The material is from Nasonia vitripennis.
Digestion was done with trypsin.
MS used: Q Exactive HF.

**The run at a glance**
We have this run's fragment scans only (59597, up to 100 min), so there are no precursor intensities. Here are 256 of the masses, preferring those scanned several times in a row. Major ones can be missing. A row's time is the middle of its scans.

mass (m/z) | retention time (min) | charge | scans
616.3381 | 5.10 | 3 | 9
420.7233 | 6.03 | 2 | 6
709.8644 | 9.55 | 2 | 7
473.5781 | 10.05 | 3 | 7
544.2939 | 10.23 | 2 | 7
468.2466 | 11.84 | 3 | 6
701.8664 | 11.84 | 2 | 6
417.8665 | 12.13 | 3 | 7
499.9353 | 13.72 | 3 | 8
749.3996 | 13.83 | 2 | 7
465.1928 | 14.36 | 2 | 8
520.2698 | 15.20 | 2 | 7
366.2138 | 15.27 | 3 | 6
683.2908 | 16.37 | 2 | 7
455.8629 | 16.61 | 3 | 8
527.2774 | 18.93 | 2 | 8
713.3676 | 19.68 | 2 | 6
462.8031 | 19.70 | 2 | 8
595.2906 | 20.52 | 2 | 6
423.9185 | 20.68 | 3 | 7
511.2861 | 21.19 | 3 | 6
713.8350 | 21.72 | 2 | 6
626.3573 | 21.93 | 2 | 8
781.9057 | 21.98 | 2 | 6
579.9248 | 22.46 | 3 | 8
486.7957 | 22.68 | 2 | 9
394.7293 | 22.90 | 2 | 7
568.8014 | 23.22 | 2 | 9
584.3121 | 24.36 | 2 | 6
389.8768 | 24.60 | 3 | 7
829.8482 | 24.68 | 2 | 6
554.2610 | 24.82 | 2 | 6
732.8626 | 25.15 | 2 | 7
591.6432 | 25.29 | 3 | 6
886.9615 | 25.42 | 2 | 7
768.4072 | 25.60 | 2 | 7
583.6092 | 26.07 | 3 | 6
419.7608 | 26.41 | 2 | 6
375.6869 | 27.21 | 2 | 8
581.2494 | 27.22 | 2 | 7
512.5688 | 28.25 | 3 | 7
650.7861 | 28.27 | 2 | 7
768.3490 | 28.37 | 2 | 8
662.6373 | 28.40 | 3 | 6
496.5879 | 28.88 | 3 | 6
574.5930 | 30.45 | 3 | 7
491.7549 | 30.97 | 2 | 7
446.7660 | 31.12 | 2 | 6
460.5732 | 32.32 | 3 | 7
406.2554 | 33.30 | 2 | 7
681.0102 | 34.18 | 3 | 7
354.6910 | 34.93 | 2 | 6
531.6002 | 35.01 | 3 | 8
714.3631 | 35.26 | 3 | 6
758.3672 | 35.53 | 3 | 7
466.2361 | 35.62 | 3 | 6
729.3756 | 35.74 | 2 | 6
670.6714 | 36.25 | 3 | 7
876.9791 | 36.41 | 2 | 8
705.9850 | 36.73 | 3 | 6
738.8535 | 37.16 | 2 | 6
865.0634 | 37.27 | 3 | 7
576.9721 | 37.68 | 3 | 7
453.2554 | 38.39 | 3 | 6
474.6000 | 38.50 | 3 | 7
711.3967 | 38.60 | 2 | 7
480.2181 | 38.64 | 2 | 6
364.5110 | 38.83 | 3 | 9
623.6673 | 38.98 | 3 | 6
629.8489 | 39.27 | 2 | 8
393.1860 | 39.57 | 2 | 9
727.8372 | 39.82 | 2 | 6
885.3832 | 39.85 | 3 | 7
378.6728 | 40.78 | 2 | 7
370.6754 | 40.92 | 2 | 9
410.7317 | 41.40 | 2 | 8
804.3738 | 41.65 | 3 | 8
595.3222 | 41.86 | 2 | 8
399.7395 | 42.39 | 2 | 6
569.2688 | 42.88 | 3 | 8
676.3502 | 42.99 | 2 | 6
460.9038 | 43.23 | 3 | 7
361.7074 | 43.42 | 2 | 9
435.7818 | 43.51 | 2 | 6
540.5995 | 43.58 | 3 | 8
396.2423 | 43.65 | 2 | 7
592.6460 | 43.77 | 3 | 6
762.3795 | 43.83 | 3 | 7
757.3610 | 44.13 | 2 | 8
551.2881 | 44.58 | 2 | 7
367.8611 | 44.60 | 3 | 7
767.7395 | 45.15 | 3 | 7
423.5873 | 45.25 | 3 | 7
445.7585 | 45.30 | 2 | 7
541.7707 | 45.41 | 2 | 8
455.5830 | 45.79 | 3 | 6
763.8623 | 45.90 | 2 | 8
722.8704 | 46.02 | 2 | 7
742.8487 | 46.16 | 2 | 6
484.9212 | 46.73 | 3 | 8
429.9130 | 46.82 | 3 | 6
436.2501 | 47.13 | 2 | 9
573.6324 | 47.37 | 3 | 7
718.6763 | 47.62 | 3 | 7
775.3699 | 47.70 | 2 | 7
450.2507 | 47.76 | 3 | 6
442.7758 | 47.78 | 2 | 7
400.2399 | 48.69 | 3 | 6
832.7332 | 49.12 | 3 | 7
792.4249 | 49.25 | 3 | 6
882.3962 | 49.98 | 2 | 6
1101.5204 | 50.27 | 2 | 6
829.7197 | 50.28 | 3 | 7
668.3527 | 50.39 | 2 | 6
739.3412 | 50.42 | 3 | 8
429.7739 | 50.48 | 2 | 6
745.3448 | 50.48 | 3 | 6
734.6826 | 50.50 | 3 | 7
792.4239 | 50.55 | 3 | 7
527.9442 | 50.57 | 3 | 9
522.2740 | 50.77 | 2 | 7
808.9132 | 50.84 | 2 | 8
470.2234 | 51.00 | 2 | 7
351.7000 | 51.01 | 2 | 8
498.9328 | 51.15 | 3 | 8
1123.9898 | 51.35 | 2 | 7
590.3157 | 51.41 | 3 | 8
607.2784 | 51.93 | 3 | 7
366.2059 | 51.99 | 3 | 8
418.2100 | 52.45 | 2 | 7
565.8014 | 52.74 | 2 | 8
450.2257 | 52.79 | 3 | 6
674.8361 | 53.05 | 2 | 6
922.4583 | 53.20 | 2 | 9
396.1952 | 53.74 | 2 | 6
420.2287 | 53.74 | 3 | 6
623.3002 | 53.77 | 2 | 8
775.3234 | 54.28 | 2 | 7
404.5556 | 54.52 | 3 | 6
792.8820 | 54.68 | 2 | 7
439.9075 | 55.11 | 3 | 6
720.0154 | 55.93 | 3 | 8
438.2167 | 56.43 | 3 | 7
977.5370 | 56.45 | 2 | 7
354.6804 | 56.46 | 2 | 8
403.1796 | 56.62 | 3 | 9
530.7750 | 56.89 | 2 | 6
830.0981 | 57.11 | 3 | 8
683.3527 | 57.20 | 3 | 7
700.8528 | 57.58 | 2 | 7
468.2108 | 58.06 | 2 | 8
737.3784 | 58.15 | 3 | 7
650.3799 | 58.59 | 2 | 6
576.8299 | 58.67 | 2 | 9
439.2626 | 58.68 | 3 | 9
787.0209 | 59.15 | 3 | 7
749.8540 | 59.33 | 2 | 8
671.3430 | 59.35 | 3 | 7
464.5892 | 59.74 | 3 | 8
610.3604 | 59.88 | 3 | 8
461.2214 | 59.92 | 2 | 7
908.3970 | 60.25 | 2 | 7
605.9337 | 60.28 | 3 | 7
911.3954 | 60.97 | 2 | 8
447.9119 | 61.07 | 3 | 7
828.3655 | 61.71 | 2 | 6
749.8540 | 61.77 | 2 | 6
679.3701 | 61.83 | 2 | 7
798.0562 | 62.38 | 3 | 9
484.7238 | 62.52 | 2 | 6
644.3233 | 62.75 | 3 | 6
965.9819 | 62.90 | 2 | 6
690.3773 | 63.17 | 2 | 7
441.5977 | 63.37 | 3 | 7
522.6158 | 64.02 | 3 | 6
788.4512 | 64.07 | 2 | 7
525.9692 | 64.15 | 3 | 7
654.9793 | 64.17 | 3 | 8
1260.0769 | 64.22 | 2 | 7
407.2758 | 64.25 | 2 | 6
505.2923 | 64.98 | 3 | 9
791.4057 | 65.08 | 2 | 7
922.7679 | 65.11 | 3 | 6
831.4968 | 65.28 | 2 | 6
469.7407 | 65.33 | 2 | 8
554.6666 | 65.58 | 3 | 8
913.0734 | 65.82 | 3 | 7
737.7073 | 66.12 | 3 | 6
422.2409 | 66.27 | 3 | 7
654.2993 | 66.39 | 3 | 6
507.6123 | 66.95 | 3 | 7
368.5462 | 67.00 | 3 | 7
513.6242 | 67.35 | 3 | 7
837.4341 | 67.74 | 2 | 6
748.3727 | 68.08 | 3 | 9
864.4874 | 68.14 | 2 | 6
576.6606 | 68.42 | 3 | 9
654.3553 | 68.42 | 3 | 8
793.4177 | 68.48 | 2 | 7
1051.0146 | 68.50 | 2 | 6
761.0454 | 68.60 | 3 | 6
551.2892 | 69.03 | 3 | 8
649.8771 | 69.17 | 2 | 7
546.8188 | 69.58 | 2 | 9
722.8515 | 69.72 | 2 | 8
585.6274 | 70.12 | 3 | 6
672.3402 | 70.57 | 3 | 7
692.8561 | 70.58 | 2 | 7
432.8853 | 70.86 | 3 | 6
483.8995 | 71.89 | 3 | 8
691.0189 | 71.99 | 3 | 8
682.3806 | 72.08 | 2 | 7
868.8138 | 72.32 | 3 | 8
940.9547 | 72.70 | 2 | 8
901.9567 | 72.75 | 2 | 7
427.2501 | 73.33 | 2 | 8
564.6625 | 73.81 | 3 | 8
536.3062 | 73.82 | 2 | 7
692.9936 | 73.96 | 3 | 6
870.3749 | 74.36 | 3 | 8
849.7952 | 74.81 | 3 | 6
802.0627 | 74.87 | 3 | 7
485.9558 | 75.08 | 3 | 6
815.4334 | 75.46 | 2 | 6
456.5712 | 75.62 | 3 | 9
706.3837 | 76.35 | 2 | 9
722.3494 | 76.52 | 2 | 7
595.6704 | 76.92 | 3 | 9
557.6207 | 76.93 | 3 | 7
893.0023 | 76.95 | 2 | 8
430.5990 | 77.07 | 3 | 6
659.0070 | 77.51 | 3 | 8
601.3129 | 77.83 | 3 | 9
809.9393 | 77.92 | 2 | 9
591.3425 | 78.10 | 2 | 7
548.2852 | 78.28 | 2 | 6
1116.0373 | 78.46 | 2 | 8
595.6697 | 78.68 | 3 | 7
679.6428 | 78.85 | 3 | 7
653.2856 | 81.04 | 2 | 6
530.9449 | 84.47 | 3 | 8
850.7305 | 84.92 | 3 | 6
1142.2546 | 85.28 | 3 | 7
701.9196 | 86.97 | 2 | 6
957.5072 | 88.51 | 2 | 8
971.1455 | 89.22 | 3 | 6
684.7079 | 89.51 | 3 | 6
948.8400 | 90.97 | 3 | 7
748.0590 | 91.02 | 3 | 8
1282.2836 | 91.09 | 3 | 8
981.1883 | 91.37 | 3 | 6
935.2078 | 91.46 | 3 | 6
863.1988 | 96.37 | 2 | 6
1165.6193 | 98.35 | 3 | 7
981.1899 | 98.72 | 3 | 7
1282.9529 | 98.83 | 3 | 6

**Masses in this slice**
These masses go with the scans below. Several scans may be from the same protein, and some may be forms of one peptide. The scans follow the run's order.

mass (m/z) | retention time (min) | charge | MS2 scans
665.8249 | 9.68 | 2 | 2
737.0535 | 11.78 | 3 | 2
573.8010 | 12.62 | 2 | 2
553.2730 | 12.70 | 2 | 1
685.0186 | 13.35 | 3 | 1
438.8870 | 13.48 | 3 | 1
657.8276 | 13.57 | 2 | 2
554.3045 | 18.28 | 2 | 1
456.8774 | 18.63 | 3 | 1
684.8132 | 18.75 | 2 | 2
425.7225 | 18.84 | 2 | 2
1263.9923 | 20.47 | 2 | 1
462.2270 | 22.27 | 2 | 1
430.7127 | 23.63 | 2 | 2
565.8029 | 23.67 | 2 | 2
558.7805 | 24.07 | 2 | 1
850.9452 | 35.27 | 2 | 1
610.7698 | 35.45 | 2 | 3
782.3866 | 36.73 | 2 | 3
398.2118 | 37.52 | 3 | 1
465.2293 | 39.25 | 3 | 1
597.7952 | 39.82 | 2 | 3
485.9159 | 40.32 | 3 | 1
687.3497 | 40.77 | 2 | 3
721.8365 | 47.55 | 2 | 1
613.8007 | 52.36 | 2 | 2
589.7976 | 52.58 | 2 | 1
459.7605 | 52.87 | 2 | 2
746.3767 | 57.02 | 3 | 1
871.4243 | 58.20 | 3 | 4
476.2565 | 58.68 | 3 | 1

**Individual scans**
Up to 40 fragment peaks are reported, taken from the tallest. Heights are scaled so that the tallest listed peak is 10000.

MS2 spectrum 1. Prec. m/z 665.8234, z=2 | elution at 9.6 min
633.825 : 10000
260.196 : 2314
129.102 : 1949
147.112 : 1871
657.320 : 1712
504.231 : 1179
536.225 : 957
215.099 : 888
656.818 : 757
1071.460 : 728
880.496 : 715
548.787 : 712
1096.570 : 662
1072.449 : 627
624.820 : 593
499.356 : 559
Top candidate: SM(ox)SEHRTPEIK, probable, 90%
Explained peaks:
m/z 129.10: y1-H2O
m/z 147.11: y1
m/z 260.20: y2
m/z 536.23: b9^2
m/z 548.79: y9^2
m/z 633.83: precursor-CH4SO^2
m/z 656.82: precursor-H2O^2
m/z 880.50: y7
m/z 1096.57: y9

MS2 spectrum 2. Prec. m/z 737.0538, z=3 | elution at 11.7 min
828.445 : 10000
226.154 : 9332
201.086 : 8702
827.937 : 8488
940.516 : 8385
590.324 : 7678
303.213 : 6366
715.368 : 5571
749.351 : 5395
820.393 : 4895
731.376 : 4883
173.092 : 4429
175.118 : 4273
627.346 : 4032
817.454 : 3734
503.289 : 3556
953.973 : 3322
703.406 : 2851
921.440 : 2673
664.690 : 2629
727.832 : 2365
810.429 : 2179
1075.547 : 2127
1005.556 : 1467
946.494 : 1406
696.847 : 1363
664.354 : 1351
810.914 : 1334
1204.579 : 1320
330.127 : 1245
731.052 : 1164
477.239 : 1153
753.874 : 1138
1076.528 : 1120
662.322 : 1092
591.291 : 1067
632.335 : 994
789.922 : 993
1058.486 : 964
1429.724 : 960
Top candidate: AEEPKPKPKEEENLSAEKR, secure, 99%
Explained peaks:
m/z 173.09: a2
m/z 175.12: y1
m/z 201.09: b2
m/z 226.15: int. PK
m/z 303.21: y2
m/z 330.13: b3
m/z 503.29: y4
m/z 590.32: y5
m/z 627.35: y16^3
m/z 632.34: b11^2
m/z 696.85: b12^2
m/z 703.41: y6
m/z 715.37: y12^2
m/z 731.05: precursor-H2O^3
m/z 731.38: precursor-NH3^3
m/z 753.87: b13^2
m/z 810.43: b14^2
m/z 817.45: y7
m/z 827.94: y14^2
m/z 828.45: y14^2 13C
m/z 940.52: y16^2
m/z 946.49: y8
m/z 953.97: b17^2
m/z 1005.56: b9
m/z 1075.55: y9
m/z 1204.58: y10
m/z 1429.72: y12
Further peaks fit a co-eluting peptide: TEKEETAEGTNTTASANGSASR, 3+, precursor 738.00. Ions: y5 477.24, y7 662.32, y8 749.35, y9 820.39, y10 921.44

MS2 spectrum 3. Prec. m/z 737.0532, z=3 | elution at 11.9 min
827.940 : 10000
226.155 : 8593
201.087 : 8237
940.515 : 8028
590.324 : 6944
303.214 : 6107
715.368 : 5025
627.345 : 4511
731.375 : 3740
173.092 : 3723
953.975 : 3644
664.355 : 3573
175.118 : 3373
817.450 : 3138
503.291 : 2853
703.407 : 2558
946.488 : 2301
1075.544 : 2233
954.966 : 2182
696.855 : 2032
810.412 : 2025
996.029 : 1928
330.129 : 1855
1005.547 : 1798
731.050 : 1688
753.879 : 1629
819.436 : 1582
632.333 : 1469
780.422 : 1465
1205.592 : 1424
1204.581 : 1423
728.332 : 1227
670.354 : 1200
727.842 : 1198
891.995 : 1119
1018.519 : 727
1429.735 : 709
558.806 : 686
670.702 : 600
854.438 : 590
Same precursor as scan 2 and at about the same time. Recurring here: scan 2's y8, y9, y10, y12, y12^2, y14^2, y16^2 and y16^3.
Top candidate: AEEPKPKPKEEENLSAEKR, secure, 99%
Explained peaks:
m/z 173.09: a2
m/z 175.12: y1
m/z 201.09: b2
m/z 226.16: int. PK
m/z 303.21: y2
m/z 330.13: b3
m/z 503.29: y4
m/z 558.81: b10-H2O^2
m/z 590.32: y5
m/z 627.35: y16^3
m/z 632.33: b11^2
m/z 696.86: b12^2
m/z 703.41: y6
m/z 715.37: y12^2
m/z 731.05: precursor-H2O^3
m/z 731.38: precursor-NH3^3
m/z 753.88: b13^2
m/z 780.42: b7
m/z 810.41: b14^2
m/z 817.45: y7
m/z 819.44: y14-NH3^2
m/z 827.94: y14^2
m/z 892.00: y15^2
m/z 940.52: y16^2
m/z 946.49: y8
m/z 953.98: b17^2
m/z 996.03: y17-H2O^2
m/z 1075.54: y9
m/z 1204.58: y10
m/z 1205.59: y10 13C
m/z 1429.74: y12

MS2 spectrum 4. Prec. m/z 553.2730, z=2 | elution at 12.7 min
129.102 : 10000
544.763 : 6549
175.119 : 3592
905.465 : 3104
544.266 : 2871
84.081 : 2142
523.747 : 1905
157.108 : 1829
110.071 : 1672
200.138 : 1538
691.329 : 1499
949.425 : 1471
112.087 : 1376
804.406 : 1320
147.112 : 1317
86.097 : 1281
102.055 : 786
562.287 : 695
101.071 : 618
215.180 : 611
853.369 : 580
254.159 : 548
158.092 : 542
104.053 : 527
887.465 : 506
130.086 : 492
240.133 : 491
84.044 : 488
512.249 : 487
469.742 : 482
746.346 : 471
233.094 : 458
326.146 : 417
Top candidate: RPEEFSGQR, secure, 99%
Explained peaks:
m/z 84.04: immonium E-H2O
m/z 101.07: immonium Q
m/z 102.06: immonium E
m/z 112.09: immonium R-NH3
m/z 157.11: y1-H2O
m/z 158.09: y1-NH3
m/z 175.12: y1
m/z 254.16: b2
m/z 512.25: b4
m/z 544.27: precursor-H2O^2
m/z 544.76: precursor-NH3^2
m/z 746.35: b6
m/z 949.43: y8

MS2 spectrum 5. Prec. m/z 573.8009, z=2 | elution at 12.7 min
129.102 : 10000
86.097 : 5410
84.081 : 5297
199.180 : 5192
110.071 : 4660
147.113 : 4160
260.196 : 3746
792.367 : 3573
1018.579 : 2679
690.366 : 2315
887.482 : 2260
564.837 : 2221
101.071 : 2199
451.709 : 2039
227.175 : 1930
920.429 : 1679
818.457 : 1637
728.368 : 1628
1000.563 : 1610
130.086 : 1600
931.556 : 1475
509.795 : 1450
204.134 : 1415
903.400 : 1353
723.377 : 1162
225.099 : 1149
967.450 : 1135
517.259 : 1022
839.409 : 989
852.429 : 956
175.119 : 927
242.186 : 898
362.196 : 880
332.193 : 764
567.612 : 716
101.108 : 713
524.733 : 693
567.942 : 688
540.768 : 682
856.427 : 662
Top candidate: ILQGM(ox)QQQGK, secure, 99%
Explained peaks:
m/z 84.08: immonium K-NH3
m/z 86.10: immonium L/I
m/z 101.07: immonium Q
m/z 101.11: immonium K
m/z 129.10: y1-H2O
m/z 130.09: y1-NH3
m/z 147.11: y1
m/z 199.18: a2
m/z 204.13: y2
m/z 227.18: b2
m/z 332.19: y3
m/z 517.26: y9^2
m/z 728.37: y7-CH4SO
m/z 792.37: y7
m/z 856.43: y8-CH4SO
m/z 903.40: y8-NH3
m/z 920.43: y8
Further peaks fit a co-eluting peptide: KSLKTEAELK, 2+, precursor 573.84. Ions: y2 260.20, y6 690.37, y7 818.46, b8 887.48, b9 1000.56, y9 1018.58

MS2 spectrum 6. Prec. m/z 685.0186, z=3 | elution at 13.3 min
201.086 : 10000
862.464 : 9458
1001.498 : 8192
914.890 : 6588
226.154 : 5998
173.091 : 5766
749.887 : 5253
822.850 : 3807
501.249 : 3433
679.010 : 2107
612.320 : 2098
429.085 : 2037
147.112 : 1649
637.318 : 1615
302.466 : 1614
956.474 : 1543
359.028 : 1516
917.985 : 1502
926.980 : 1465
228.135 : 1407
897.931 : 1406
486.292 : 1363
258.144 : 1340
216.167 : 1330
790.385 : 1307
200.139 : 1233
Relative to scan 3, the neutral mass is about 156.10 Da lighter. Recurring here: that scan's b2. Moved by the same mass, divided by the ion's charge: that scan's y2 to 147.11 (y1 here), y8 to 790.39 (y7 here), y12^2 to 637.32 (y11^2 here), y14^2 to 749.89 (y13^2 here), y16^2 to 862.46 (y15^2 here).
Top candidate: AEEPKPKPKEEENLSAEK, probable, 90%
Explained peaks:
m/z 147.11: y1
m/z 173.09: a2
m/z 200.14: int. NL-CO
m/z 201.09: b2
m/z 226.15: int. PK
m/z 228.14: int. NL
m/z 258.14: y2-H2O
m/z 637.32: y11^2
m/z 679.01: precursor-H2O^3
m/z 749.89: y13^2
m/z 790.39: y7
m/z 862.46: y15^2
m/z 917.99: y16-H2O^2
m/z 926.98: y16^2

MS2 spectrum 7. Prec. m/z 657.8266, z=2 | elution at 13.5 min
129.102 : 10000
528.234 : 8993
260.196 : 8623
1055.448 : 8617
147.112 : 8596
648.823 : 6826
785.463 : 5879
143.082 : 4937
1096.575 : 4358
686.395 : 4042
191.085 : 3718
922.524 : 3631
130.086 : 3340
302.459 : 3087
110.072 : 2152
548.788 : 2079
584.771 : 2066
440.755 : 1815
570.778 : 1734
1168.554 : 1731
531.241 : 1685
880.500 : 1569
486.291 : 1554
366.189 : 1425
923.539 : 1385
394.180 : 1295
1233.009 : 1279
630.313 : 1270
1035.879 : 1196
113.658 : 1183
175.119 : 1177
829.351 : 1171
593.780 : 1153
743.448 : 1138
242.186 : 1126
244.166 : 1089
Against scan 1, this peptide measures about 15.99 Da lighter. The peaks in common include that scan's y1, y2, y7, y9 and y9^2. Moved by the same mass, divided by the ion's charge: scan 1's b9^2 to 528.23.
Top candidate: SMSEHRTPEIK, secure, 99%
Explained peaks:
m/z 110.07: immonium H
m/z 129.10: y1-H2O
m/z 130.09: y1-NH3
m/z 147.11: y1
m/z 191.09: a2
m/z 242.19: y2-H2O
m/z 260.20: y2
m/z 440.76: y7^2
m/z 486.29: y4
m/z 528.23: b9^2
m/z 548.79: y9^2
m/z 584.77: b10^2
m/z 648.82: precursor-H2O^2
m/z 743.45: y6
m/z 829.35: b7
m/z 880.50: y7
m/z 1055.45: b9
m/z 1096.58: y9
m/z 1168.55: b10
Further peaks fit a co-eluting peptide: AGQHHVGGVNAIR, 2+, precursor 658.35. Ions: y1 175.12, b4 394.18, b5 531.24, b6 630.31, y7 686.40, y8 785.46, y9 922.52

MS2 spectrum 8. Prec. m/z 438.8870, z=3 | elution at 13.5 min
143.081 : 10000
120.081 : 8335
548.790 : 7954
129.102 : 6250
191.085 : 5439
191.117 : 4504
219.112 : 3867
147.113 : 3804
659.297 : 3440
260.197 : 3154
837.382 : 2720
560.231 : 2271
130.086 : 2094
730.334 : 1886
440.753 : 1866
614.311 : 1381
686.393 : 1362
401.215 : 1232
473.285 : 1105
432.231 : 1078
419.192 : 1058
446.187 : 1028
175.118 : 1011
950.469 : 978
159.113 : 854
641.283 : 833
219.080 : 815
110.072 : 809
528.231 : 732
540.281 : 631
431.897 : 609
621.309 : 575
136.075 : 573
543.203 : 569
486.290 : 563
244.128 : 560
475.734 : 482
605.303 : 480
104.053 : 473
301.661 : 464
Same neutral mass as scan 7, at another charge and at about the same time. Shared peaks include scan 7's b9^2, y1, y2, y4, y7^2 and y9^2.
Top candidate: SMSEHRTPEIK, secure, 99%
Explained peaks:
m/z 104.05: immonium M
m/z 110.07: immonium H
m/z 129.10: y1-H2O
m/z 130.09: y1-NH3
m/z 147.11: y1
m/z 191.09: a2
m/z 219.08: b2
m/z 260.20: y2
m/z 440.75: y7^2
m/z 486.29: y4
m/z 528.23: b9^2
m/z 540.28: y9-NH3^2
m/z 548.79: y9^2
m/z 605.30: y10-H2O^2
m/z 614.31: y10^2

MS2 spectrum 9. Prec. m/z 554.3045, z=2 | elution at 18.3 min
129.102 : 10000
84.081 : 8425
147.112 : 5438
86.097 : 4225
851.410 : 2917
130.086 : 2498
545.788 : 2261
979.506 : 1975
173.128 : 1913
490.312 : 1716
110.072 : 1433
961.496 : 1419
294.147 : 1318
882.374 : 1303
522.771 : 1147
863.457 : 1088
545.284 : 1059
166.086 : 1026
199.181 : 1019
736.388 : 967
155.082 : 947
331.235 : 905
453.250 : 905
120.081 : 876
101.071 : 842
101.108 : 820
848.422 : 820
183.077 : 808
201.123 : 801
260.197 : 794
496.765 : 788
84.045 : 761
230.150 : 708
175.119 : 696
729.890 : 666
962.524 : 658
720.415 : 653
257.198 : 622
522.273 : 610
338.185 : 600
Top candidate: KKDFEEALK, secure, 99%
Explained peaks:
m/z 84.05: immonium E-H2O
m/z 84.08: immonium K-NH3
m/z 86.10: immonium L/I
m/z 101.11: a1
m/z 120.08: immonium F
m/z 129.10: y1-H2O
m/z 130.09: y1-NH3
m/z 147.11: y1
m/z 257.20: b2
m/z 260.20: y2
m/z 331.24: y3
m/z 545.79: precursor-NH3^2
m/z 736.39: y6
m/z 848.42: b7
m/z 851.41: y7
m/z 961.50: b8
m/z 979.51: y8

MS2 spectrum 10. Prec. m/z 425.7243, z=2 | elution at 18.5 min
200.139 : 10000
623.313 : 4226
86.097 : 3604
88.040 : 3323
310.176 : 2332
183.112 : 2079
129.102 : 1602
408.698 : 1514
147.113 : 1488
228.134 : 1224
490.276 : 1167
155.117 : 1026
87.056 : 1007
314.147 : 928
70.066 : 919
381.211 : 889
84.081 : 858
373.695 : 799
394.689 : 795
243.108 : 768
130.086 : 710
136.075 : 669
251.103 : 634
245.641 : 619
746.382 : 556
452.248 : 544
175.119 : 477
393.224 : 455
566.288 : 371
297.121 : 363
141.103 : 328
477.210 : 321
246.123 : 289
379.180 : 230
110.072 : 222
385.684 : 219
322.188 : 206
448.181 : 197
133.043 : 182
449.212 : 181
Top candidate: NLGNAAYK, secure, 99%
Explained peaks:
m/z 84.08: immonium K-NH3
m/z 86.10: immonium L/I
m/z 87.06: a1
m/z 129.10: y1-H2O
m/z 130.09: y1-NH3
m/z 136.08: immonium Y
m/z 147.11: y1
m/z 200.14: a2
m/z 228.13: b2
m/z 243.11: int. GNA
m/z 310.18: y2
m/z 314.15: int. GNAA
m/z 381.21: y3
m/z 452.25: y4
m/z 566.29: y5
m/z 623.31: y6

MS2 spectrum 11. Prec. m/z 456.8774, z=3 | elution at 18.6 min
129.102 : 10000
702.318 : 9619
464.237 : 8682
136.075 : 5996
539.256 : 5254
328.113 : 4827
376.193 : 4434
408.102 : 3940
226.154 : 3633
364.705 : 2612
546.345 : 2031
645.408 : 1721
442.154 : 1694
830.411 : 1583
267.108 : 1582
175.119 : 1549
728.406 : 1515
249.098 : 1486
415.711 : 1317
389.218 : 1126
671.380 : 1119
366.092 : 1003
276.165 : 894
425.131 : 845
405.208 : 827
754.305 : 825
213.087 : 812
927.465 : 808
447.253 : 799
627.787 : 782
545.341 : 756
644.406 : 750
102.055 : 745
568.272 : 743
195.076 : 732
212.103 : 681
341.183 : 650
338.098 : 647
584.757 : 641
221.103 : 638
Top candidate: NPDDPKYYSNR, secure, 99%
Explained peaks:
m/z 136.08: immonium Y
m/z 175.12: y1
m/z 195.08: b2-NH3
m/z 212.10: b2
m/z 213.09: int. PD
m/z 226.15: int. PK
m/z 328.11: int. PDD
m/z 341.18: int. DPK
m/z 376.19: y3
m/z 389.22: int. PKY
m/z 415.71: y6^2
m/z 425.13: b4-NH3
m/z 442.15: b4
m/z 464.24: y7^2
m/z 539.26: y4
m/z 627.79: y10^2
m/z 702.32: y5
m/z 830.41: y6
m/z 927.47: y7

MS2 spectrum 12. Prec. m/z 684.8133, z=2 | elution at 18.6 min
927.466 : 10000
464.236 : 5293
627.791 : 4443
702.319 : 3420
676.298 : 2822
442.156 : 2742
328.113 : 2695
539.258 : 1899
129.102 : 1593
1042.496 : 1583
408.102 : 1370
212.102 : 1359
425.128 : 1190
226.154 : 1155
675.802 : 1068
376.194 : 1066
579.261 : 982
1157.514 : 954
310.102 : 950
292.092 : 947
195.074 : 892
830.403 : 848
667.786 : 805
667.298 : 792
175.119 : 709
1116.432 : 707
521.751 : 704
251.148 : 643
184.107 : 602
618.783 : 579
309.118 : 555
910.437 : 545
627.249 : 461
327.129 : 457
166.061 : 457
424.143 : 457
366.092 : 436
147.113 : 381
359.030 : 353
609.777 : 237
The same neutral mass as scan 11, in a different charge state and at about the same time. The peaks in common include scan 11's y1, y3, y4, y5, y6, y7, y7^2 and y10^2.
Top candidate: NPDDPKYYSNR, secure, 99%
Explained peaks:
m/z 175.12: y1
m/z 184.11: a2
m/z 195.07: b2-NH3
m/z 212.10: b2
m/z 226.15: int. PK
m/z 309.12: b3-H2O
m/z 310.10: b3-NH3
m/z 327.13: b3
m/z 328.11: int. PDD
m/z 376.19: y3
m/z 424.14: b4-H2O
m/z 425.13: b4-NH3
m/z 442.16: b4
m/z 464.24: y7^2
m/z 521.75: y8^2
m/z 539.26: y4
m/z 579.26: y9^2
m/z 618.78: y10-H2O^2
m/z 627.79: y10^2
m/z 667.30: b6
m/z 675.80: precursor-H2O^2
m/z 676.30: precursor-NH3^2
m/z 702.32: y5
m/z 830.40: y6
m/z 910.44: y7-NH3
m/z 927.47: y7
m/z 1042.50: y8
m/z 1157.51: y9

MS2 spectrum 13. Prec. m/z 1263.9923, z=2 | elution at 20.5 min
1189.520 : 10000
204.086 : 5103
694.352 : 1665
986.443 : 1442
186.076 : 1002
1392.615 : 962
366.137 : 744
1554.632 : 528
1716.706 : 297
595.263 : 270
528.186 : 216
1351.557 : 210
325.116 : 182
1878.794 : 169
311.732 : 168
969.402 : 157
Top candidate: unknown

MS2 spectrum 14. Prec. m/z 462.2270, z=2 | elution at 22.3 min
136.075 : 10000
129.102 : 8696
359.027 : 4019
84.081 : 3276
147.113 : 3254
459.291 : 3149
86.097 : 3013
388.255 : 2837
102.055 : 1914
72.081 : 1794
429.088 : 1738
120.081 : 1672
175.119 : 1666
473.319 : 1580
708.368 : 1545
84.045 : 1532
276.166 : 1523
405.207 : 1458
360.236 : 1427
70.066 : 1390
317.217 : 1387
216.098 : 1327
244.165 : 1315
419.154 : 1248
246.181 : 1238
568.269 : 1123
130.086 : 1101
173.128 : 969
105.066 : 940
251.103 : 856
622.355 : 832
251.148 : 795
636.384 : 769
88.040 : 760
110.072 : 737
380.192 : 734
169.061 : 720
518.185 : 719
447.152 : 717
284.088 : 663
Top candidate: EGDYAAAVK, secure, 99%
Explained peaks:
m/z 72.08: immonium V
m/z 84.05: immonium E-H2O
m/z 84.08: immonium K-NH3
m/z 88.04: immonium D
m/z 102.06: a1
m/z 129.10: y1-H2O
m/z 130.09: y1-NH3
m/z 136.08: immonium Y
m/z 147.11: y1
m/z 169.06: b2-H2O
m/z 246.18: y2
m/z 284.09: b3-H2O
m/z 317.22: y3
m/z 388.26: y4
m/z 447.15: b4-H2O
m/z 459.29: y5
m/z 518.19: b5-H2O
m/z 622.36: y6

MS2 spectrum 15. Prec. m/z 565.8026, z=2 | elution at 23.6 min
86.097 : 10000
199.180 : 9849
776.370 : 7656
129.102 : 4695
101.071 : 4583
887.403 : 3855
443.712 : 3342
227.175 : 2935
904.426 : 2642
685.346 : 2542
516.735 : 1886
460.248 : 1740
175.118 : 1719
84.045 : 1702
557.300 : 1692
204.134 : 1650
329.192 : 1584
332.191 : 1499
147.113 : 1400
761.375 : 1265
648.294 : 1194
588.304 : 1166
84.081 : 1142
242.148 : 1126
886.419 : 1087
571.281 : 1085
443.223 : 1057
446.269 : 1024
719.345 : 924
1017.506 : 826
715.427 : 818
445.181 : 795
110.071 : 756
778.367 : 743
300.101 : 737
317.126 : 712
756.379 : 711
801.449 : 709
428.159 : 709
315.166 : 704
Against scan 5, this peptide measures about 16.00 Da lighter. Shared peaks include scan 5's b2, y1, y2 and y3. Shifted by that mass: that scan's y7 to 776.37, y8 to 904.43.
Top candidate: ILQGMQQQGK, secure, 99%
Explained peaks:
m/z 84.05: immonium Q-NH3
m/z 84.08: immonium K-NH3
m/z 86.10: immonium L/I
m/z 101.07: immonium Q
m/z 129.10: y1-H2O
m/z 147.11: y1
m/z 199.18: a2
m/z 204.13: y2
m/z 227.18: b2
m/z 242.15: int. LQ
m/z 315.17: y3-NH3
m/z 317.13: int. QGM
m/z 332.19: y3
m/z 443.22: y4-NH3
m/z 445.18: int. QGMQ
m/z 460.25: y4
m/z 571.28: y5-NH3
m/z 588.30: y5
m/z 719.35: y6
m/z 776.37: y7
m/z 887.40: y8-NH3
m/z 904.43: y8
m/z 1017.51: y9

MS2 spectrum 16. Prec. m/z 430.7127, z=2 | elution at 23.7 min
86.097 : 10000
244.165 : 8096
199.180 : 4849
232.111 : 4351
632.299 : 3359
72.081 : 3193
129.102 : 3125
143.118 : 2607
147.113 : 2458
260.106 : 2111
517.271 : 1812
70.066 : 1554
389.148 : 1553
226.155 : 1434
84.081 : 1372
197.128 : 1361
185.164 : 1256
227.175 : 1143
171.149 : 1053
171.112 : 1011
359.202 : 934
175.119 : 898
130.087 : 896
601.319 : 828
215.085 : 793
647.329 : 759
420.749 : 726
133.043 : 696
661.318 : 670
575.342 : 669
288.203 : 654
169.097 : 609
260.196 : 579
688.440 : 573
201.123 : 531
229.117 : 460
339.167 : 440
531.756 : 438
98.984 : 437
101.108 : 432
Top candidate: C(cam)VEIDPK, probable, 95%
Explained peaks:
m/z 70.07: immonium P
m/z 72.08: immonium V
m/z 84.08: immonium K-NH3
m/z 86.10: immonium L/I
m/z 101.11: immonium K
m/z 129.10: y1-H2O
m/z 130.09: y1-NH3
m/z 133.04: a1
m/z 147.11: y1
m/z 201.12: int. VE-CO
m/z 226.16: y2-H2O
m/z 229.12: int. VE
m/z 232.11: a2
m/z 244.17: y2
m/z 260.11: b2
m/z 389.15: b3
m/z 601.32: y5

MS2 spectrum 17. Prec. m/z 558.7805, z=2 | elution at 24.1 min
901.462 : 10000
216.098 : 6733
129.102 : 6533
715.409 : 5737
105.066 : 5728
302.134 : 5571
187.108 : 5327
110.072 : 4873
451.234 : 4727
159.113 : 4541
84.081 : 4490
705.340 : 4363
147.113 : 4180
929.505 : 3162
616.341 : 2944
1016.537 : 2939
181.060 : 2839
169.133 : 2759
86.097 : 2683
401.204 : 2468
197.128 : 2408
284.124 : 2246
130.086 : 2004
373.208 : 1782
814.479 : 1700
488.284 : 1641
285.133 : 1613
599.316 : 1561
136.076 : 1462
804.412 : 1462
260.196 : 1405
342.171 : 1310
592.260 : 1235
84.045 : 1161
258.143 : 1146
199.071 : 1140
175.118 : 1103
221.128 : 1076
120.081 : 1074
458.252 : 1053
Top candidate: SQPVLDDASGK, secure, 99%
Explained peaks:
m/z 84.05: immonium Q-NH3
m/z 84.08: immonium K-NH3
m/z 86.10: immonium L/I
m/z 129.10: y1-H2O
m/z 130.09: y1-NH3
m/z 147.11: y1
m/z 187.11: y2-NH3
m/z 199.07: b2-NH3
m/z 216.10: b2
m/z 451.23: y9^2
m/z 592.26: y6
m/z 705.34: y7
m/z 804.41: y8
m/z 901.46: y9
Further peaks fit a co-eluting peptide: VSDVVQNVQK, 2+, precursor 558.31. Ions: b3 302.13, b4 401.20, y4 488.28, y5 616.34, y6 715.41, y7 814.48, y8 929.51, y9 1016.54

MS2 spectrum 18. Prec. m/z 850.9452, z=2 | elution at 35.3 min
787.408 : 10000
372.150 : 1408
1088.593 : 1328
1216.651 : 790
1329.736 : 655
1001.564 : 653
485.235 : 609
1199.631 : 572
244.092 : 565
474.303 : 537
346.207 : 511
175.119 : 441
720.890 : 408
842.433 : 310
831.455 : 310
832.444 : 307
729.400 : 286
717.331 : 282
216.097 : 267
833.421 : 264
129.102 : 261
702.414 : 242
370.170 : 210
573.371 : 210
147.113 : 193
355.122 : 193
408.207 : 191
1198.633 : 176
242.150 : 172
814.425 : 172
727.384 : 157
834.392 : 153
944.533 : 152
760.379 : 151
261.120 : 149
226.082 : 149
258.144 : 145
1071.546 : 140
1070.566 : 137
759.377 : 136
Top candidate: NEQLQSGLEEVKAQK, secure, 99%
Explained peaks:
m/z 129.10: y1-H2O
m/z 147.11: y1
m/z 216.10: a2
m/z 226.08: b2-H2O
m/z 242.15: int. QL
m/z 244.09: b2
m/z 258.14: y2-NH3
m/z 346.21: y3
m/z 355.12: b3-NH3
m/z 372.15: b3
m/z 474.30: y4
m/z 485.24: b4
m/z 573.37: y5
m/z 702.41: y6
m/z 720.89: y13-NH3^2
m/z 729.40: y13^2
m/z 814.43: y7-NH3
m/z 831.46: y7
m/z 842.43: precursor-NH3^2
m/z 944.53: y8
m/z 1001.56: y9
m/z 1088.59: y10
m/z 1198.63: y11-H2O
m/z 1199.63: y11-NH3
m/z 1216.65: y11
m/z 1329.74: y12

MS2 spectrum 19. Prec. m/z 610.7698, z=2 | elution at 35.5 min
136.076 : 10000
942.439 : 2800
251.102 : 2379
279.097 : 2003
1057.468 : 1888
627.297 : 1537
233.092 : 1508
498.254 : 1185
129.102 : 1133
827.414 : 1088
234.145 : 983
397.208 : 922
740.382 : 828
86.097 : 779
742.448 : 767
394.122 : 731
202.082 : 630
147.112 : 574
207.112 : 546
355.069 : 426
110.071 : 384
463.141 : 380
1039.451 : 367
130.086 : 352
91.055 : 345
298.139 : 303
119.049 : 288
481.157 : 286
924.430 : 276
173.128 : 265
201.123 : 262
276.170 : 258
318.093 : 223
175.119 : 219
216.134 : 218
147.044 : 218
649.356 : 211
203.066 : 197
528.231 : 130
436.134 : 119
Top candidate: YDDSIETYSK, secure, 99%
Explained peaks:
m/z 86.10: immonium L/I
m/z 129.10: y1-H2O
m/z 130.09: y1-NH3
m/z 136.08: immonium Y
m/z 147.11: y1
m/z 173.13: int. SI-CO
m/z 201.12: int. SI
m/z 203.07: int. DS
m/z 216.13: y2-H2O
m/z 234.15: y2
m/z 251.10: a2
m/z 279.10: b2
m/z 318.09: int. DDS
m/z 394.12: b3
m/z 397.21: y3
m/z 463.14: b4-H2O
m/z 481.16: b4
m/z 498.25: y4
m/z 627.30: y5
m/z 740.38: y6
m/z 827.41: y7
m/z 924.43: y8-H2O
m/z 942.44: y8
m/z 1039.45: y9-H2O
m/z 1057.47: y9

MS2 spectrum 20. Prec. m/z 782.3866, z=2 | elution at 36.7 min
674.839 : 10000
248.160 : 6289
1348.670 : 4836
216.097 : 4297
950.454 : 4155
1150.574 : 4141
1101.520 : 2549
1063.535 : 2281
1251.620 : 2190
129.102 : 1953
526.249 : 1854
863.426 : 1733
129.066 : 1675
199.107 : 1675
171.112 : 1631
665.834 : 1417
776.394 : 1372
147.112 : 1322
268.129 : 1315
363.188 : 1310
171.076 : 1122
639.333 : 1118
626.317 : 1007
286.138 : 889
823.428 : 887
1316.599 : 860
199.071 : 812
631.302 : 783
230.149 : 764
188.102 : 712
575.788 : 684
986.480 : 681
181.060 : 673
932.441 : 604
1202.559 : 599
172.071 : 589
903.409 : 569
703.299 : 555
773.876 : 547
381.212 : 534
Top candidate: TNPTSLSSHLYDTK, secure, 99%
Explained peaks:
m/z 129.10: y1-H2O
m/z 147.11: y1
m/z 171.11: int. PT-CO
m/z 188.10: a2
m/z 199.07: b2-NH3
m/z 199.11: int. PT
m/z 216.10: b2
m/z 230.15: y2-H2O
m/z 248.16: y2
m/z 268.13: int. PTS-H2O
m/z 286.14: int. PTS
m/z 363.19: y3
m/z 526.25: y4
m/z 575.79: y10^2
m/z 626.32: y11^2
m/z 639.33: y5
m/z 665.83: y12-H2O^2
m/z 674.84: y12^2
m/z 773.88: precursor-NH3^2
m/z 776.39: y6
m/z 863.43: y7
m/z 932.44: y8-H2O
m/z 950.45: y8
m/z 1063.54: y9
m/z 1150.57: y10
m/z 1251.62: y11
m/z 1316.60: b12
m/z 1348.67: y12

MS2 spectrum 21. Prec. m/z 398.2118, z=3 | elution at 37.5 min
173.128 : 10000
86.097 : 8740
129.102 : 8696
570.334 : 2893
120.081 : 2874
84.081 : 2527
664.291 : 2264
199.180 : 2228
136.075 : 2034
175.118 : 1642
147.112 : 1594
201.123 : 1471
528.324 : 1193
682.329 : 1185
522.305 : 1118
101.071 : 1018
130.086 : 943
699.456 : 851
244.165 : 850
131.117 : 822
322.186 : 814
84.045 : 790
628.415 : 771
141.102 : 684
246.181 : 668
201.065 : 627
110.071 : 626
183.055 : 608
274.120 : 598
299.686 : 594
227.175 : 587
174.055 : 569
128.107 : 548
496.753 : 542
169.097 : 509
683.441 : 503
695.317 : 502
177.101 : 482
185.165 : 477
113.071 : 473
Top candidate: TVSLKPDW(diox)SK, outside chance, 35%; or something else, favoured, 65%
Explained peaks:
m/z 84.08: immonium K-NH3
m/z 86.10: immonium L/I
m/z 129.10: y1-H2O
m/z 130.09: y1-NH3
m/z 147.11: y1
m/z 173.13: a2
m/z 201.12: b2
m/z 496.75: y8^2
m/z 664.29: y5

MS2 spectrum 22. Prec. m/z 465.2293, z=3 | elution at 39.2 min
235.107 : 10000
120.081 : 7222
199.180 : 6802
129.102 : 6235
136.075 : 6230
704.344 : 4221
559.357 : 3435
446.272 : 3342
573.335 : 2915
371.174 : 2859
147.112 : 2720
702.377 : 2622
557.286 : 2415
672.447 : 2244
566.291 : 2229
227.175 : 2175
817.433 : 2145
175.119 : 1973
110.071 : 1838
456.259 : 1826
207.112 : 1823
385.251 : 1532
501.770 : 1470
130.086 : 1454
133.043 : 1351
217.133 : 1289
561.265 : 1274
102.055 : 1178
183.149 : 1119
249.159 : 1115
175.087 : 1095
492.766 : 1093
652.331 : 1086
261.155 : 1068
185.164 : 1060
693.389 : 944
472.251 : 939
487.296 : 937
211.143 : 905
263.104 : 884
Top candidate: DFEEALKHYNK, probable, 90%
Explained peaks:
m/z 102.06: immonium E
m/z 110.07: immonium H
m/z 120.08: immonium F
m/z 129.10: y1-H2O
m/z 130.09: y1-NH3
m/z 136.08: immonium Y
m/z 147.11: y1
m/z 235.11: a2
m/z 261.16: y2
m/z 263.10: b2
m/z 492.77: y8-H2O^2
m/z 501.77: y8^2
m/z 557.29: y9-H2O^2
m/z 566.29: y9^2

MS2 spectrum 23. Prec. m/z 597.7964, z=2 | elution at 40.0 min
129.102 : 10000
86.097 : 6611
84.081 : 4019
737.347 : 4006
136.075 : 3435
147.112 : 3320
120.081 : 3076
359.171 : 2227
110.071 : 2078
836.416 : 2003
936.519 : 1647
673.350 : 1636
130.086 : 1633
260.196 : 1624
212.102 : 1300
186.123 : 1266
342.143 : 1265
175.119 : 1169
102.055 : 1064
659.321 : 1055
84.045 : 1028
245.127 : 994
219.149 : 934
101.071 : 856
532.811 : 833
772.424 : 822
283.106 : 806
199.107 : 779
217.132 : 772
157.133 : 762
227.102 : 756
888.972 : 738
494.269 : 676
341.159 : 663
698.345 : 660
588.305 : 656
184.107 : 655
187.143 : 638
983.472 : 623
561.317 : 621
Top candidate: NPFVGADVM(ox)TK, secure, 99%
Explained peaks:
m/z 84.08: immonium K-NH3
m/z 120.08: immonium F
m/z 129.10: y1-H2O
m/z 130.09: y1-NH3
m/z 147.11: y1
m/z 184.11: a2
m/z 212.10: b2
m/z 341.16: b3-H2O
m/z 342.14: b3-NH3
m/z 359.17: b3
m/z 673.35: y7-CH4SO
m/z 737.35: y7
m/z 836.42: y8

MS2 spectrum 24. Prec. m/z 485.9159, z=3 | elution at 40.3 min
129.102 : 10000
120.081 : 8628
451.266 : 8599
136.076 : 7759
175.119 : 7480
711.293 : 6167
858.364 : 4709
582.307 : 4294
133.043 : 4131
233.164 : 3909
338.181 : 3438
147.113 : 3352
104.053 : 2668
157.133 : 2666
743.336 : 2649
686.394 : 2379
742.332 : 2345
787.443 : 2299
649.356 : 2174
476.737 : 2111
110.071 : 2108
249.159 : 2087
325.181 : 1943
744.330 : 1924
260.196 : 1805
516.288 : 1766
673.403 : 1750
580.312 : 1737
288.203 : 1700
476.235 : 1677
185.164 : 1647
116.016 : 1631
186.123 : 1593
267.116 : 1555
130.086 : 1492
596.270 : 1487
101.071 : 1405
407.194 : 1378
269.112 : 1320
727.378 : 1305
Top candidate: TKAYLDDPEYIK, probable, 90%
Explained peaks:
m/z 129.10: y1-H2O
m/z 130.09: y1-NH3
m/z 136.08: immonium Y
m/z 147.11: y1
m/z 260.20: y2
m/z 325.18: y5^2
m/z 649.36: y5

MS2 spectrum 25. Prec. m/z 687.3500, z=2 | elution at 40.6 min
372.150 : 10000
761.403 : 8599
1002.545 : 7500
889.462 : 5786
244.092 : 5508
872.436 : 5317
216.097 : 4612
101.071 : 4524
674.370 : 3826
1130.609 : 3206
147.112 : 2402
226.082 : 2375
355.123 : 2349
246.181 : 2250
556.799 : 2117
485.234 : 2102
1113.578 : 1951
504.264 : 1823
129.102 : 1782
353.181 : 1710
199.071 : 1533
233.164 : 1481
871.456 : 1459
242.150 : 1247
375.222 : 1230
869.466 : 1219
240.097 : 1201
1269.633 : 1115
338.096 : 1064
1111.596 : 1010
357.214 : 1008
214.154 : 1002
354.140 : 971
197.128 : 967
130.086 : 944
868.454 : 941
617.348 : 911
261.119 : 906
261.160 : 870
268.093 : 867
Against scan 18, this peptide measures about 327.19 Da lighter. Recurring here: that scan's b2, b3, b4 and y1. Moved by the same mass: scan 18's y5 to 246.18 (y2 here), y6 to 375.22 (y3 here), y7 to 504.26 (y4 here), y8 to 617.35 (y5 here), y9 to 674.37 (y6 here).
Top candidate: NEQLQSGLEEVK, secure, 99%
Explained peaks:
m/z 101.07: immonium Q
m/z 129.10: y1-H2O
m/z 130.09: y1-NH3
m/z 147.11: y1
m/z 214.15: int. QL-CO
m/z 216.10: a2
m/z 226.08: b2-H2O
m/z 242.15: int. QL
m/z 244.09: b2
m/z 246.18: y2
m/z 354.14: b3-H2O
m/z 355.12: b3-NH3
m/z 357.21: y3-H2O
m/z 372.15: b3
m/z 375.22: y3
m/z 485.23: b4
m/z 504.26: y4
m/z 556.80: y10-H2O^2
m/z 617.35: y5
m/z 674.37: y6
m/z 761.40: y7
m/z 871.46: y8-H2O
m/z 872.44: y8-NH3
m/z 889.46: y8
m/z 1002.55: y9
m/z 1113.58: y10-NH3
m/z 1130.61: y10

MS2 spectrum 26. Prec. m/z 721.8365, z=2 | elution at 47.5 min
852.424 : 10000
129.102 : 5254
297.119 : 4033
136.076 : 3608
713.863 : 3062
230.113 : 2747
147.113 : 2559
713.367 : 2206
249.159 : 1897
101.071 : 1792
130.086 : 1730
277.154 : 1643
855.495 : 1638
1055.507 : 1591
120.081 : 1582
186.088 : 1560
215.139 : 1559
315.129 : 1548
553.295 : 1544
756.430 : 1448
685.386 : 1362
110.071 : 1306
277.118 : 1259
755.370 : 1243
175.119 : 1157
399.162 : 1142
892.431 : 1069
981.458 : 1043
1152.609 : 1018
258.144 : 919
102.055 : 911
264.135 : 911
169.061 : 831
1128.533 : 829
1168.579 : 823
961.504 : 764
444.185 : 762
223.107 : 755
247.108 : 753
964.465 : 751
Top candidate: EGQFEPPANYYK, probable, 90%
Explained peaks:
m/z 101.07: immonium Q
m/z 102.06: a1
m/z 120.08: immonium F
m/z 129.10: y1-H2O
m/z 130.09: y1-NH3
m/z 136.08: immonium Y
m/z 147.11: y1
m/z 169.06: b2-H2O
m/z 186.09: int. GQ
m/z 277.12: int. FE
m/z 297.12: b3-H2O
m/z 315.13: b3
m/z 444.19: b4-H2O
m/z 755.37: y6
m/z 852.42: y7
m/z 981.46: y8
m/z 1128.53: y9

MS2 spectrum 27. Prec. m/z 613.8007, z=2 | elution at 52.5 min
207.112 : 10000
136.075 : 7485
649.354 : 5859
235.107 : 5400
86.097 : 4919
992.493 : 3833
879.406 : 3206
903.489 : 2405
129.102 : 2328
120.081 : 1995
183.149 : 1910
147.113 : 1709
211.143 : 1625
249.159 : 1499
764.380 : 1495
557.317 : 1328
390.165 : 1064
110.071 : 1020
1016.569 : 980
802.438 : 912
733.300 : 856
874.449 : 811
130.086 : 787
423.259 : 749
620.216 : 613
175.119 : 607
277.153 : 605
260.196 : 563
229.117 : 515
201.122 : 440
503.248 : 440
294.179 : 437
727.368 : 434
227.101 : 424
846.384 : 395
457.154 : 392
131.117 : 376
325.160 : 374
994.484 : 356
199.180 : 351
Against scan 24, this peptide measures about 229.14 Da lighter. Recurring here: scan 24's y1, y2 and y5.
Top candidate: AYLDDPEYIK, secure, 99%
Explained peaks:
m/z 86.10: immonium L/I
m/z 129.10: y1-H2O
m/z 130.09: y1-NH3
m/z 136.08: immonium Y
m/z 147.11: y1
m/z 201.12: int. LD-CO
m/z 207.11: a2
m/z 227.10: int. PE
m/z 229.12: int. LD
m/z 235.11: b2
m/z 249.16: int. YL-CO
m/z 260.20: y2
m/z 277.15: int. YL
m/z 390.17: int. PEY
m/z 423.26: y3
m/z 457.15: int. DDPE
m/z 503.25: int. PEYI
m/z 649.35: y5
m/z 764.38: y6
m/z 879.41: y7
m/z 992.49: y8

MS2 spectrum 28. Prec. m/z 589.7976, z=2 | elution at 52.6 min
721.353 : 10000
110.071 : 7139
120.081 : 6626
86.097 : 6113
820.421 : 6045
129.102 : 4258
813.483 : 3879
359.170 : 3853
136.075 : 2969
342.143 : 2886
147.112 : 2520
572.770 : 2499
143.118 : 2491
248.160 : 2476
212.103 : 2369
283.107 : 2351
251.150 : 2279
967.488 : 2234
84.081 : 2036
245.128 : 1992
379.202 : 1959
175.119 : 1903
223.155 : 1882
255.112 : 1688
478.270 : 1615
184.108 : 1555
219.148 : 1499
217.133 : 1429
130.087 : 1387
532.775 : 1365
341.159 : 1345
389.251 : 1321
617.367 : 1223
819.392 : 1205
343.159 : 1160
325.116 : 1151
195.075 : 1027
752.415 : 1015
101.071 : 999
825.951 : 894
Compared with scan 23, this peptide measures about 16.00 Da lighter. Shared peaks include that scan's b2, b3 and y1. Moved by the same mass: that scan's y7 to 721.35, y8 to 820.42.
Top candidate: NPFVGADVMTK, secure, 99%
Explained peaks:
m/z 84.08: immonium K-NH3
m/z 120.08: immonium F
m/z 129.10: y1-H2O
m/z 130.09: y1-NH3
m/z 147.11: y1
m/z 184.11: a2
m/z 195.08: b2-NH3
m/z 212.10: b2
m/z 217.13: int. PF-CO
m/z 245.13: int. PF
m/z 248.16: y2
m/z 341.16: b3-H2O
m/z 342.14: b3-NH3
m/z 343.16: int. VGAD
m/z 359.17: b3
m/z 379.20: y3
m/z 478.27: y4
m/z 532.78: y10^2
m/z 721.35: y7
m/z 820.42: y8
m/z 967.49: y9

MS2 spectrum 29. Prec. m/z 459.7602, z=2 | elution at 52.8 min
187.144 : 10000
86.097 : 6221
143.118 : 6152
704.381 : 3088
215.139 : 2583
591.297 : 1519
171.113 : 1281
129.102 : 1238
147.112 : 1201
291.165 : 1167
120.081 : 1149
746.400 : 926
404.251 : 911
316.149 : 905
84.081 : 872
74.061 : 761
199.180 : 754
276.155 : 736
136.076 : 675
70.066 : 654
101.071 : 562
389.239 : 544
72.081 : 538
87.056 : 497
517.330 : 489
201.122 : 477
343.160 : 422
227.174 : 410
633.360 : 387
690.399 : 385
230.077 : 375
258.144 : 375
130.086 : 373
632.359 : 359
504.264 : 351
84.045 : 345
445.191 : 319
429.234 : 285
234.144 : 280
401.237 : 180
Top candidate: TLLSDIEK, secure, 99%
Explained peaks:
m/z 74.06: a1
m/z 84.05: immonium E-H2O
m/z 84.08: immonium K-NH3
m/z 86.10: immonium L/I
m/z 129.10: y1-H2O
m/z 130.09: y1-NH3
m/z 147.11: y1
m/z 187.14: a2
m/z 199.18: int. LL-CO
m/z 201.12: int. LS
m/z 215.14: b2
m/z 227.17: int. LL
m/z 258.14: y2-H2O
m/z 276.16: y2
m/z 316.15: int. LSD
m/z 389.24: y3
m/z 429.23: int. LLSD
m/z 445.19: int. SDIE
m/z 504.26: y4
m/z 591.30: y5
m/z 704.38: y6

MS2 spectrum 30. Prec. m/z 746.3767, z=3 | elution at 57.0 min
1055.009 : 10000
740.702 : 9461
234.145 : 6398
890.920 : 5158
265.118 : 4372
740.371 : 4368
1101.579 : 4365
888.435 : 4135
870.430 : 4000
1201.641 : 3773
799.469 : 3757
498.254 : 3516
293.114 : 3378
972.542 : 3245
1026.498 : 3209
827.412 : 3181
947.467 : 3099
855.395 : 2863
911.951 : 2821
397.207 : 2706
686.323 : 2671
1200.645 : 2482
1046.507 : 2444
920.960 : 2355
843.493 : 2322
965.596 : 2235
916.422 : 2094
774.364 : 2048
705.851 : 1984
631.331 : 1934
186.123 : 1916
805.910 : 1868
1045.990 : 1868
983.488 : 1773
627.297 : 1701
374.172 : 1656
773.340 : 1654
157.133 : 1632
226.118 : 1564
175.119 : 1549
Compared with scan 19, this peptide measures about 1016.58 Da heavier. The peaks in common include scan 19's y2, y3, y4, y5 and y7.
Top candidate: KGSALAYLGRYDDSIETYSK, secure, 99%
Explained peaks:
m/z 186.12: b2
m/z 234.15: y2
m/z 265.12: int. TY
m/z 397.21: y3
m/z 498.25: y4
m/z 627.30: y5
m/z 705.85: b13^2
m/z 740.70: precursor-NH3^3
m/z 805.91: b15^2
m/z 827.41: y7
m/z 855.40: y14^2
m/z 870.43: b16^2
m/z 890.92: y15^2
m/z 911.95: b17-H2O^2
m/z 920.96: b17^2
m/z 947.47: y16^2
m/z 1026.50: y18^2
m/z 1055.01: y19^2

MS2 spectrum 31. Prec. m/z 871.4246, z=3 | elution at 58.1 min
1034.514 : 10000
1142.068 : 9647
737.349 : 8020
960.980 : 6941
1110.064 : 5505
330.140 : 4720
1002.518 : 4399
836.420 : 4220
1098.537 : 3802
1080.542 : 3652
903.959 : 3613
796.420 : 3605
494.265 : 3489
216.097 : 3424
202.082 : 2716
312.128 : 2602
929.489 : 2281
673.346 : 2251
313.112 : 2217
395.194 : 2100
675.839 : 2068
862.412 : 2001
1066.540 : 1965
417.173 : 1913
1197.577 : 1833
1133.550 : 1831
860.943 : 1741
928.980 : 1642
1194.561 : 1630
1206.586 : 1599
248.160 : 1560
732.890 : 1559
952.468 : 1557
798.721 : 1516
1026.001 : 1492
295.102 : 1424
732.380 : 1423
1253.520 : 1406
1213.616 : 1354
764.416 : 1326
Top candidate: NSQSQFNSQGALRNPFVGADVM(ox)TK, secure, 99%
Explained peaks:
m/z 202.08: b2
m/z 216.10: int. SQ
m/z 248.16: y2
m/z 312.13: b3-H2O
m/z 313.11: b3-NH3
m/z 330.14: b3
m/z 395.19: y3
m/z 417.17: b4
m/z 494.27: y4
m/z 673.35: y7-CH4SO
m/z 675.84: y12^2
m/z 732.38: y13^2
m/z 737.35: y7
m/z 764.42: y15-CH4SO^2
m/z 796.42: y15^2
m/z 836.42: y8
m/z 903.96: y17^2
m/z 928.98: y18-CH4SO^2
m/z 929.49: y18-CH4SO^2 13C
m/z 952.47: y18-NH3^2
m/z 960.98: y18^2
m/z 1002.52: y19-CH4SO^2
m/z 1026.00: y19-NH3^2
m/z 1034.51: y19^2
m/z 1066.54: y20-CH4SO^2
m/z 1080.54: y10
m/z 1098.54: y20^2
m/z 1110.06: y21-CH4SO^2
m/z 1133.55: y21-NH3^2
m/z 1142.07: y21^2
m/z 1194.56: y11
m/z 1197.58: y22-NH3^2

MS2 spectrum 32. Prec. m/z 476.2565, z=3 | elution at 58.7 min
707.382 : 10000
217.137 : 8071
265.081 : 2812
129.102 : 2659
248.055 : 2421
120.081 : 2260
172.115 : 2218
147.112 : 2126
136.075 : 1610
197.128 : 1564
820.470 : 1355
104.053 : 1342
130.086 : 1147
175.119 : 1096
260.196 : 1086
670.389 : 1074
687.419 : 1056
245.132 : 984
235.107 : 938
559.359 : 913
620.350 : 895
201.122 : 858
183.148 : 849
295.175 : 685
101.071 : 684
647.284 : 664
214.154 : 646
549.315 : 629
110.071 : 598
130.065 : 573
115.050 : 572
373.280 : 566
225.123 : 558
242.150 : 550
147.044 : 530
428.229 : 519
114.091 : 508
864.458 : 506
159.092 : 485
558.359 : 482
Top candidate: LYEYKDQNIIK, favoured, 65%; or something else, outside chance, 35%
Explained peaks:
m/z 101.07: immonium Q
m/z 129.10: y1-H2O
m/z 130.09: y1-NH3
m/z 136.08: immonium Y
m/z 147.11: y1
m/z 260.20: y2
m/z 373.28: y3

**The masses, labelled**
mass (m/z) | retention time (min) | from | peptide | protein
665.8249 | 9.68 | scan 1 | SM(ox)SEHRTPEIK | Stress-induced-phosphoprotein 1 (A0A7M7G5E0)
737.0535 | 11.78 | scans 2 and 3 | AEEPKPKPKEEENLSAEKR | Stress-induced-phosphoprotein 1 (A0A7M7G5E0)
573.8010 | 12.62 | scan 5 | ILQGM(ox)QQQGK | Stress-induced-phosphoprotein 1 (A0A7M7G5E0)
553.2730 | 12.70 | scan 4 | RPEEFSGQR | Flavin-containing monooxygenase (A0A7M6UVP6)
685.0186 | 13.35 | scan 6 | AEEPKPKPKEEENLSAEK | Stress-induced-phosphoprotein 1 (A0A7M7G5E0)
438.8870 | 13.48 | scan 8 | SMSEHRTPEIK | Stress-induced-phosphoprotein 1 (A0A7M7G5E0)
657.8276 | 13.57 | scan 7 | SMSEHRTPEIK | Stress-induced-phosphoprotein 1 (A0A7M7G5E0)
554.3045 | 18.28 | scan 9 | KKDFEEALK | Stress-induced-phosphoprotein 1 (A0A7M7G5E0)
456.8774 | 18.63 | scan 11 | NPDDPKYYSNR | Stress-induced-phosphoprotein 1 (A0A7M7G5E0)
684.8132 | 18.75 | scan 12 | NPDDPKYYSNR | Stress-induced-phosphoprotein 1 (A0A7M7G5E0)
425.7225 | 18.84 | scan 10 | NLGNAAYK | Stress-induced-phosphoprotein 1 (A0A7M7G5E0)
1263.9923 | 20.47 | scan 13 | unlabelled | -
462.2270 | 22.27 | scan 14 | EGDYAAAVK | Stress-induced-phosphoprotein 1 (A0A7M7G5E0)
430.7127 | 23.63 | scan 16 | C(cam)VEIDPK | Stress-induced-phosphoprotein 1 (A0A7M7G5E0)
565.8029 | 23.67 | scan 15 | ILQGMQQQGK | Stress-induced-phosphoprotein 1 (A0A7M7G5E0)
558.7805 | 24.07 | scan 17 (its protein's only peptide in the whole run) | SQPVLDDASGK | 1-phosphatidylinositol-5-phosphate 4-kinase (A0A7M7QKA1) (rests on one peptide)
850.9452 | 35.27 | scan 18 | NEQLQSGLEEVKAQK | Stress-induced-phosphoprotein 1 (A0A7M7G5E0)
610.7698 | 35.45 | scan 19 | YDDSIETYSK | Stress-induced-phosphoprotein 1 (A0A7M7G5E0)
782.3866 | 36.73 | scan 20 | TNPTSLSSHLYDTK | Stress-induced-phosphoprotein 1 (A0A7M7G5E0)
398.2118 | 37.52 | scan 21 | TVSLKPDW(diox)SK (only a guess) | Stress-induced-phosphoprotein 1 (A0A7M7G5E0), if the peptide is right
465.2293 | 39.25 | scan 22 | DFEEALKHYNK | Stress-induced-phosphoprotein 1 (A0A7M7G5E0)
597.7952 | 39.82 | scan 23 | NPFVGADVM(ox)TK | Stress-induced-phosphoprotein 1 (A0A7M7G5E0)
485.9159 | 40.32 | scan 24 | TKAYLDDPEYIK | Stress-induced-phosphoprotein 1 (A0A7M7G5E0)
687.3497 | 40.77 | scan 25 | NEQLQSGLEEVK | Stress-induced-phosphoprotein 1 (A0A7M7G5E0)
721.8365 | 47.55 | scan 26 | EGQFEPPANYYK | Flavin-containing monooxygenase (A0A7M6UVP6)
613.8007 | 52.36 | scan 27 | AYLDDPEYIK | Stress-induced-phosphoprotein 1 (A0A7M7G5E0)
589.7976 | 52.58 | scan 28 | NPFVGADVMTK | Stress-induced-phosphoprotein 1 (A0A7M7G5E0)
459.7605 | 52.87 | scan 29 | TLLSDIEK | Stress-induced-phosphoprotein 1 (A0A7M7G5E0)
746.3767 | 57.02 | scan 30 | KGSALAYLGRYDDSIETYSK | Stress-induced-phosphoprotein 1 (A0A7M7G5E0)
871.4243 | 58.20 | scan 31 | NSQSQFNSQGALRNPFVGADVM(ox)TK | Stress-induced-phosphoprotein 1 (A0A7M7G5E0)
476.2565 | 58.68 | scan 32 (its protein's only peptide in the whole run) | LYEYKDQNIIK (uncertain) | Uncharacterized protein (A0A7M7PWB6), if the peptide is right (rests on one peptide)

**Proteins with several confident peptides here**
- Scans 1, 2, 3, 5, 6, 7, 8, 9, 10, 11, 12, 14, 15, 16, 18, 19, 20, 22, 23, 24, 25, 27, 28, 29, 30 and 31: 20 peptides of Stress-induced-phosphoprotein 1 (100119701, A0A7M7G5E0). These scans cover residues 78-97, 105-143, 150-161, 168-181, 214-232, 239-259, 335-353, 382-390, 399-409, 429-435 and 446-455 of its 549 residues. Scan 21 may belong here too.
- Scans 4 and 26: 2 peptides of Flavin-containing monooxygenase (A0A7M6UVP6). These scans cover residues 194-202 and 381-392 of its 445 residues.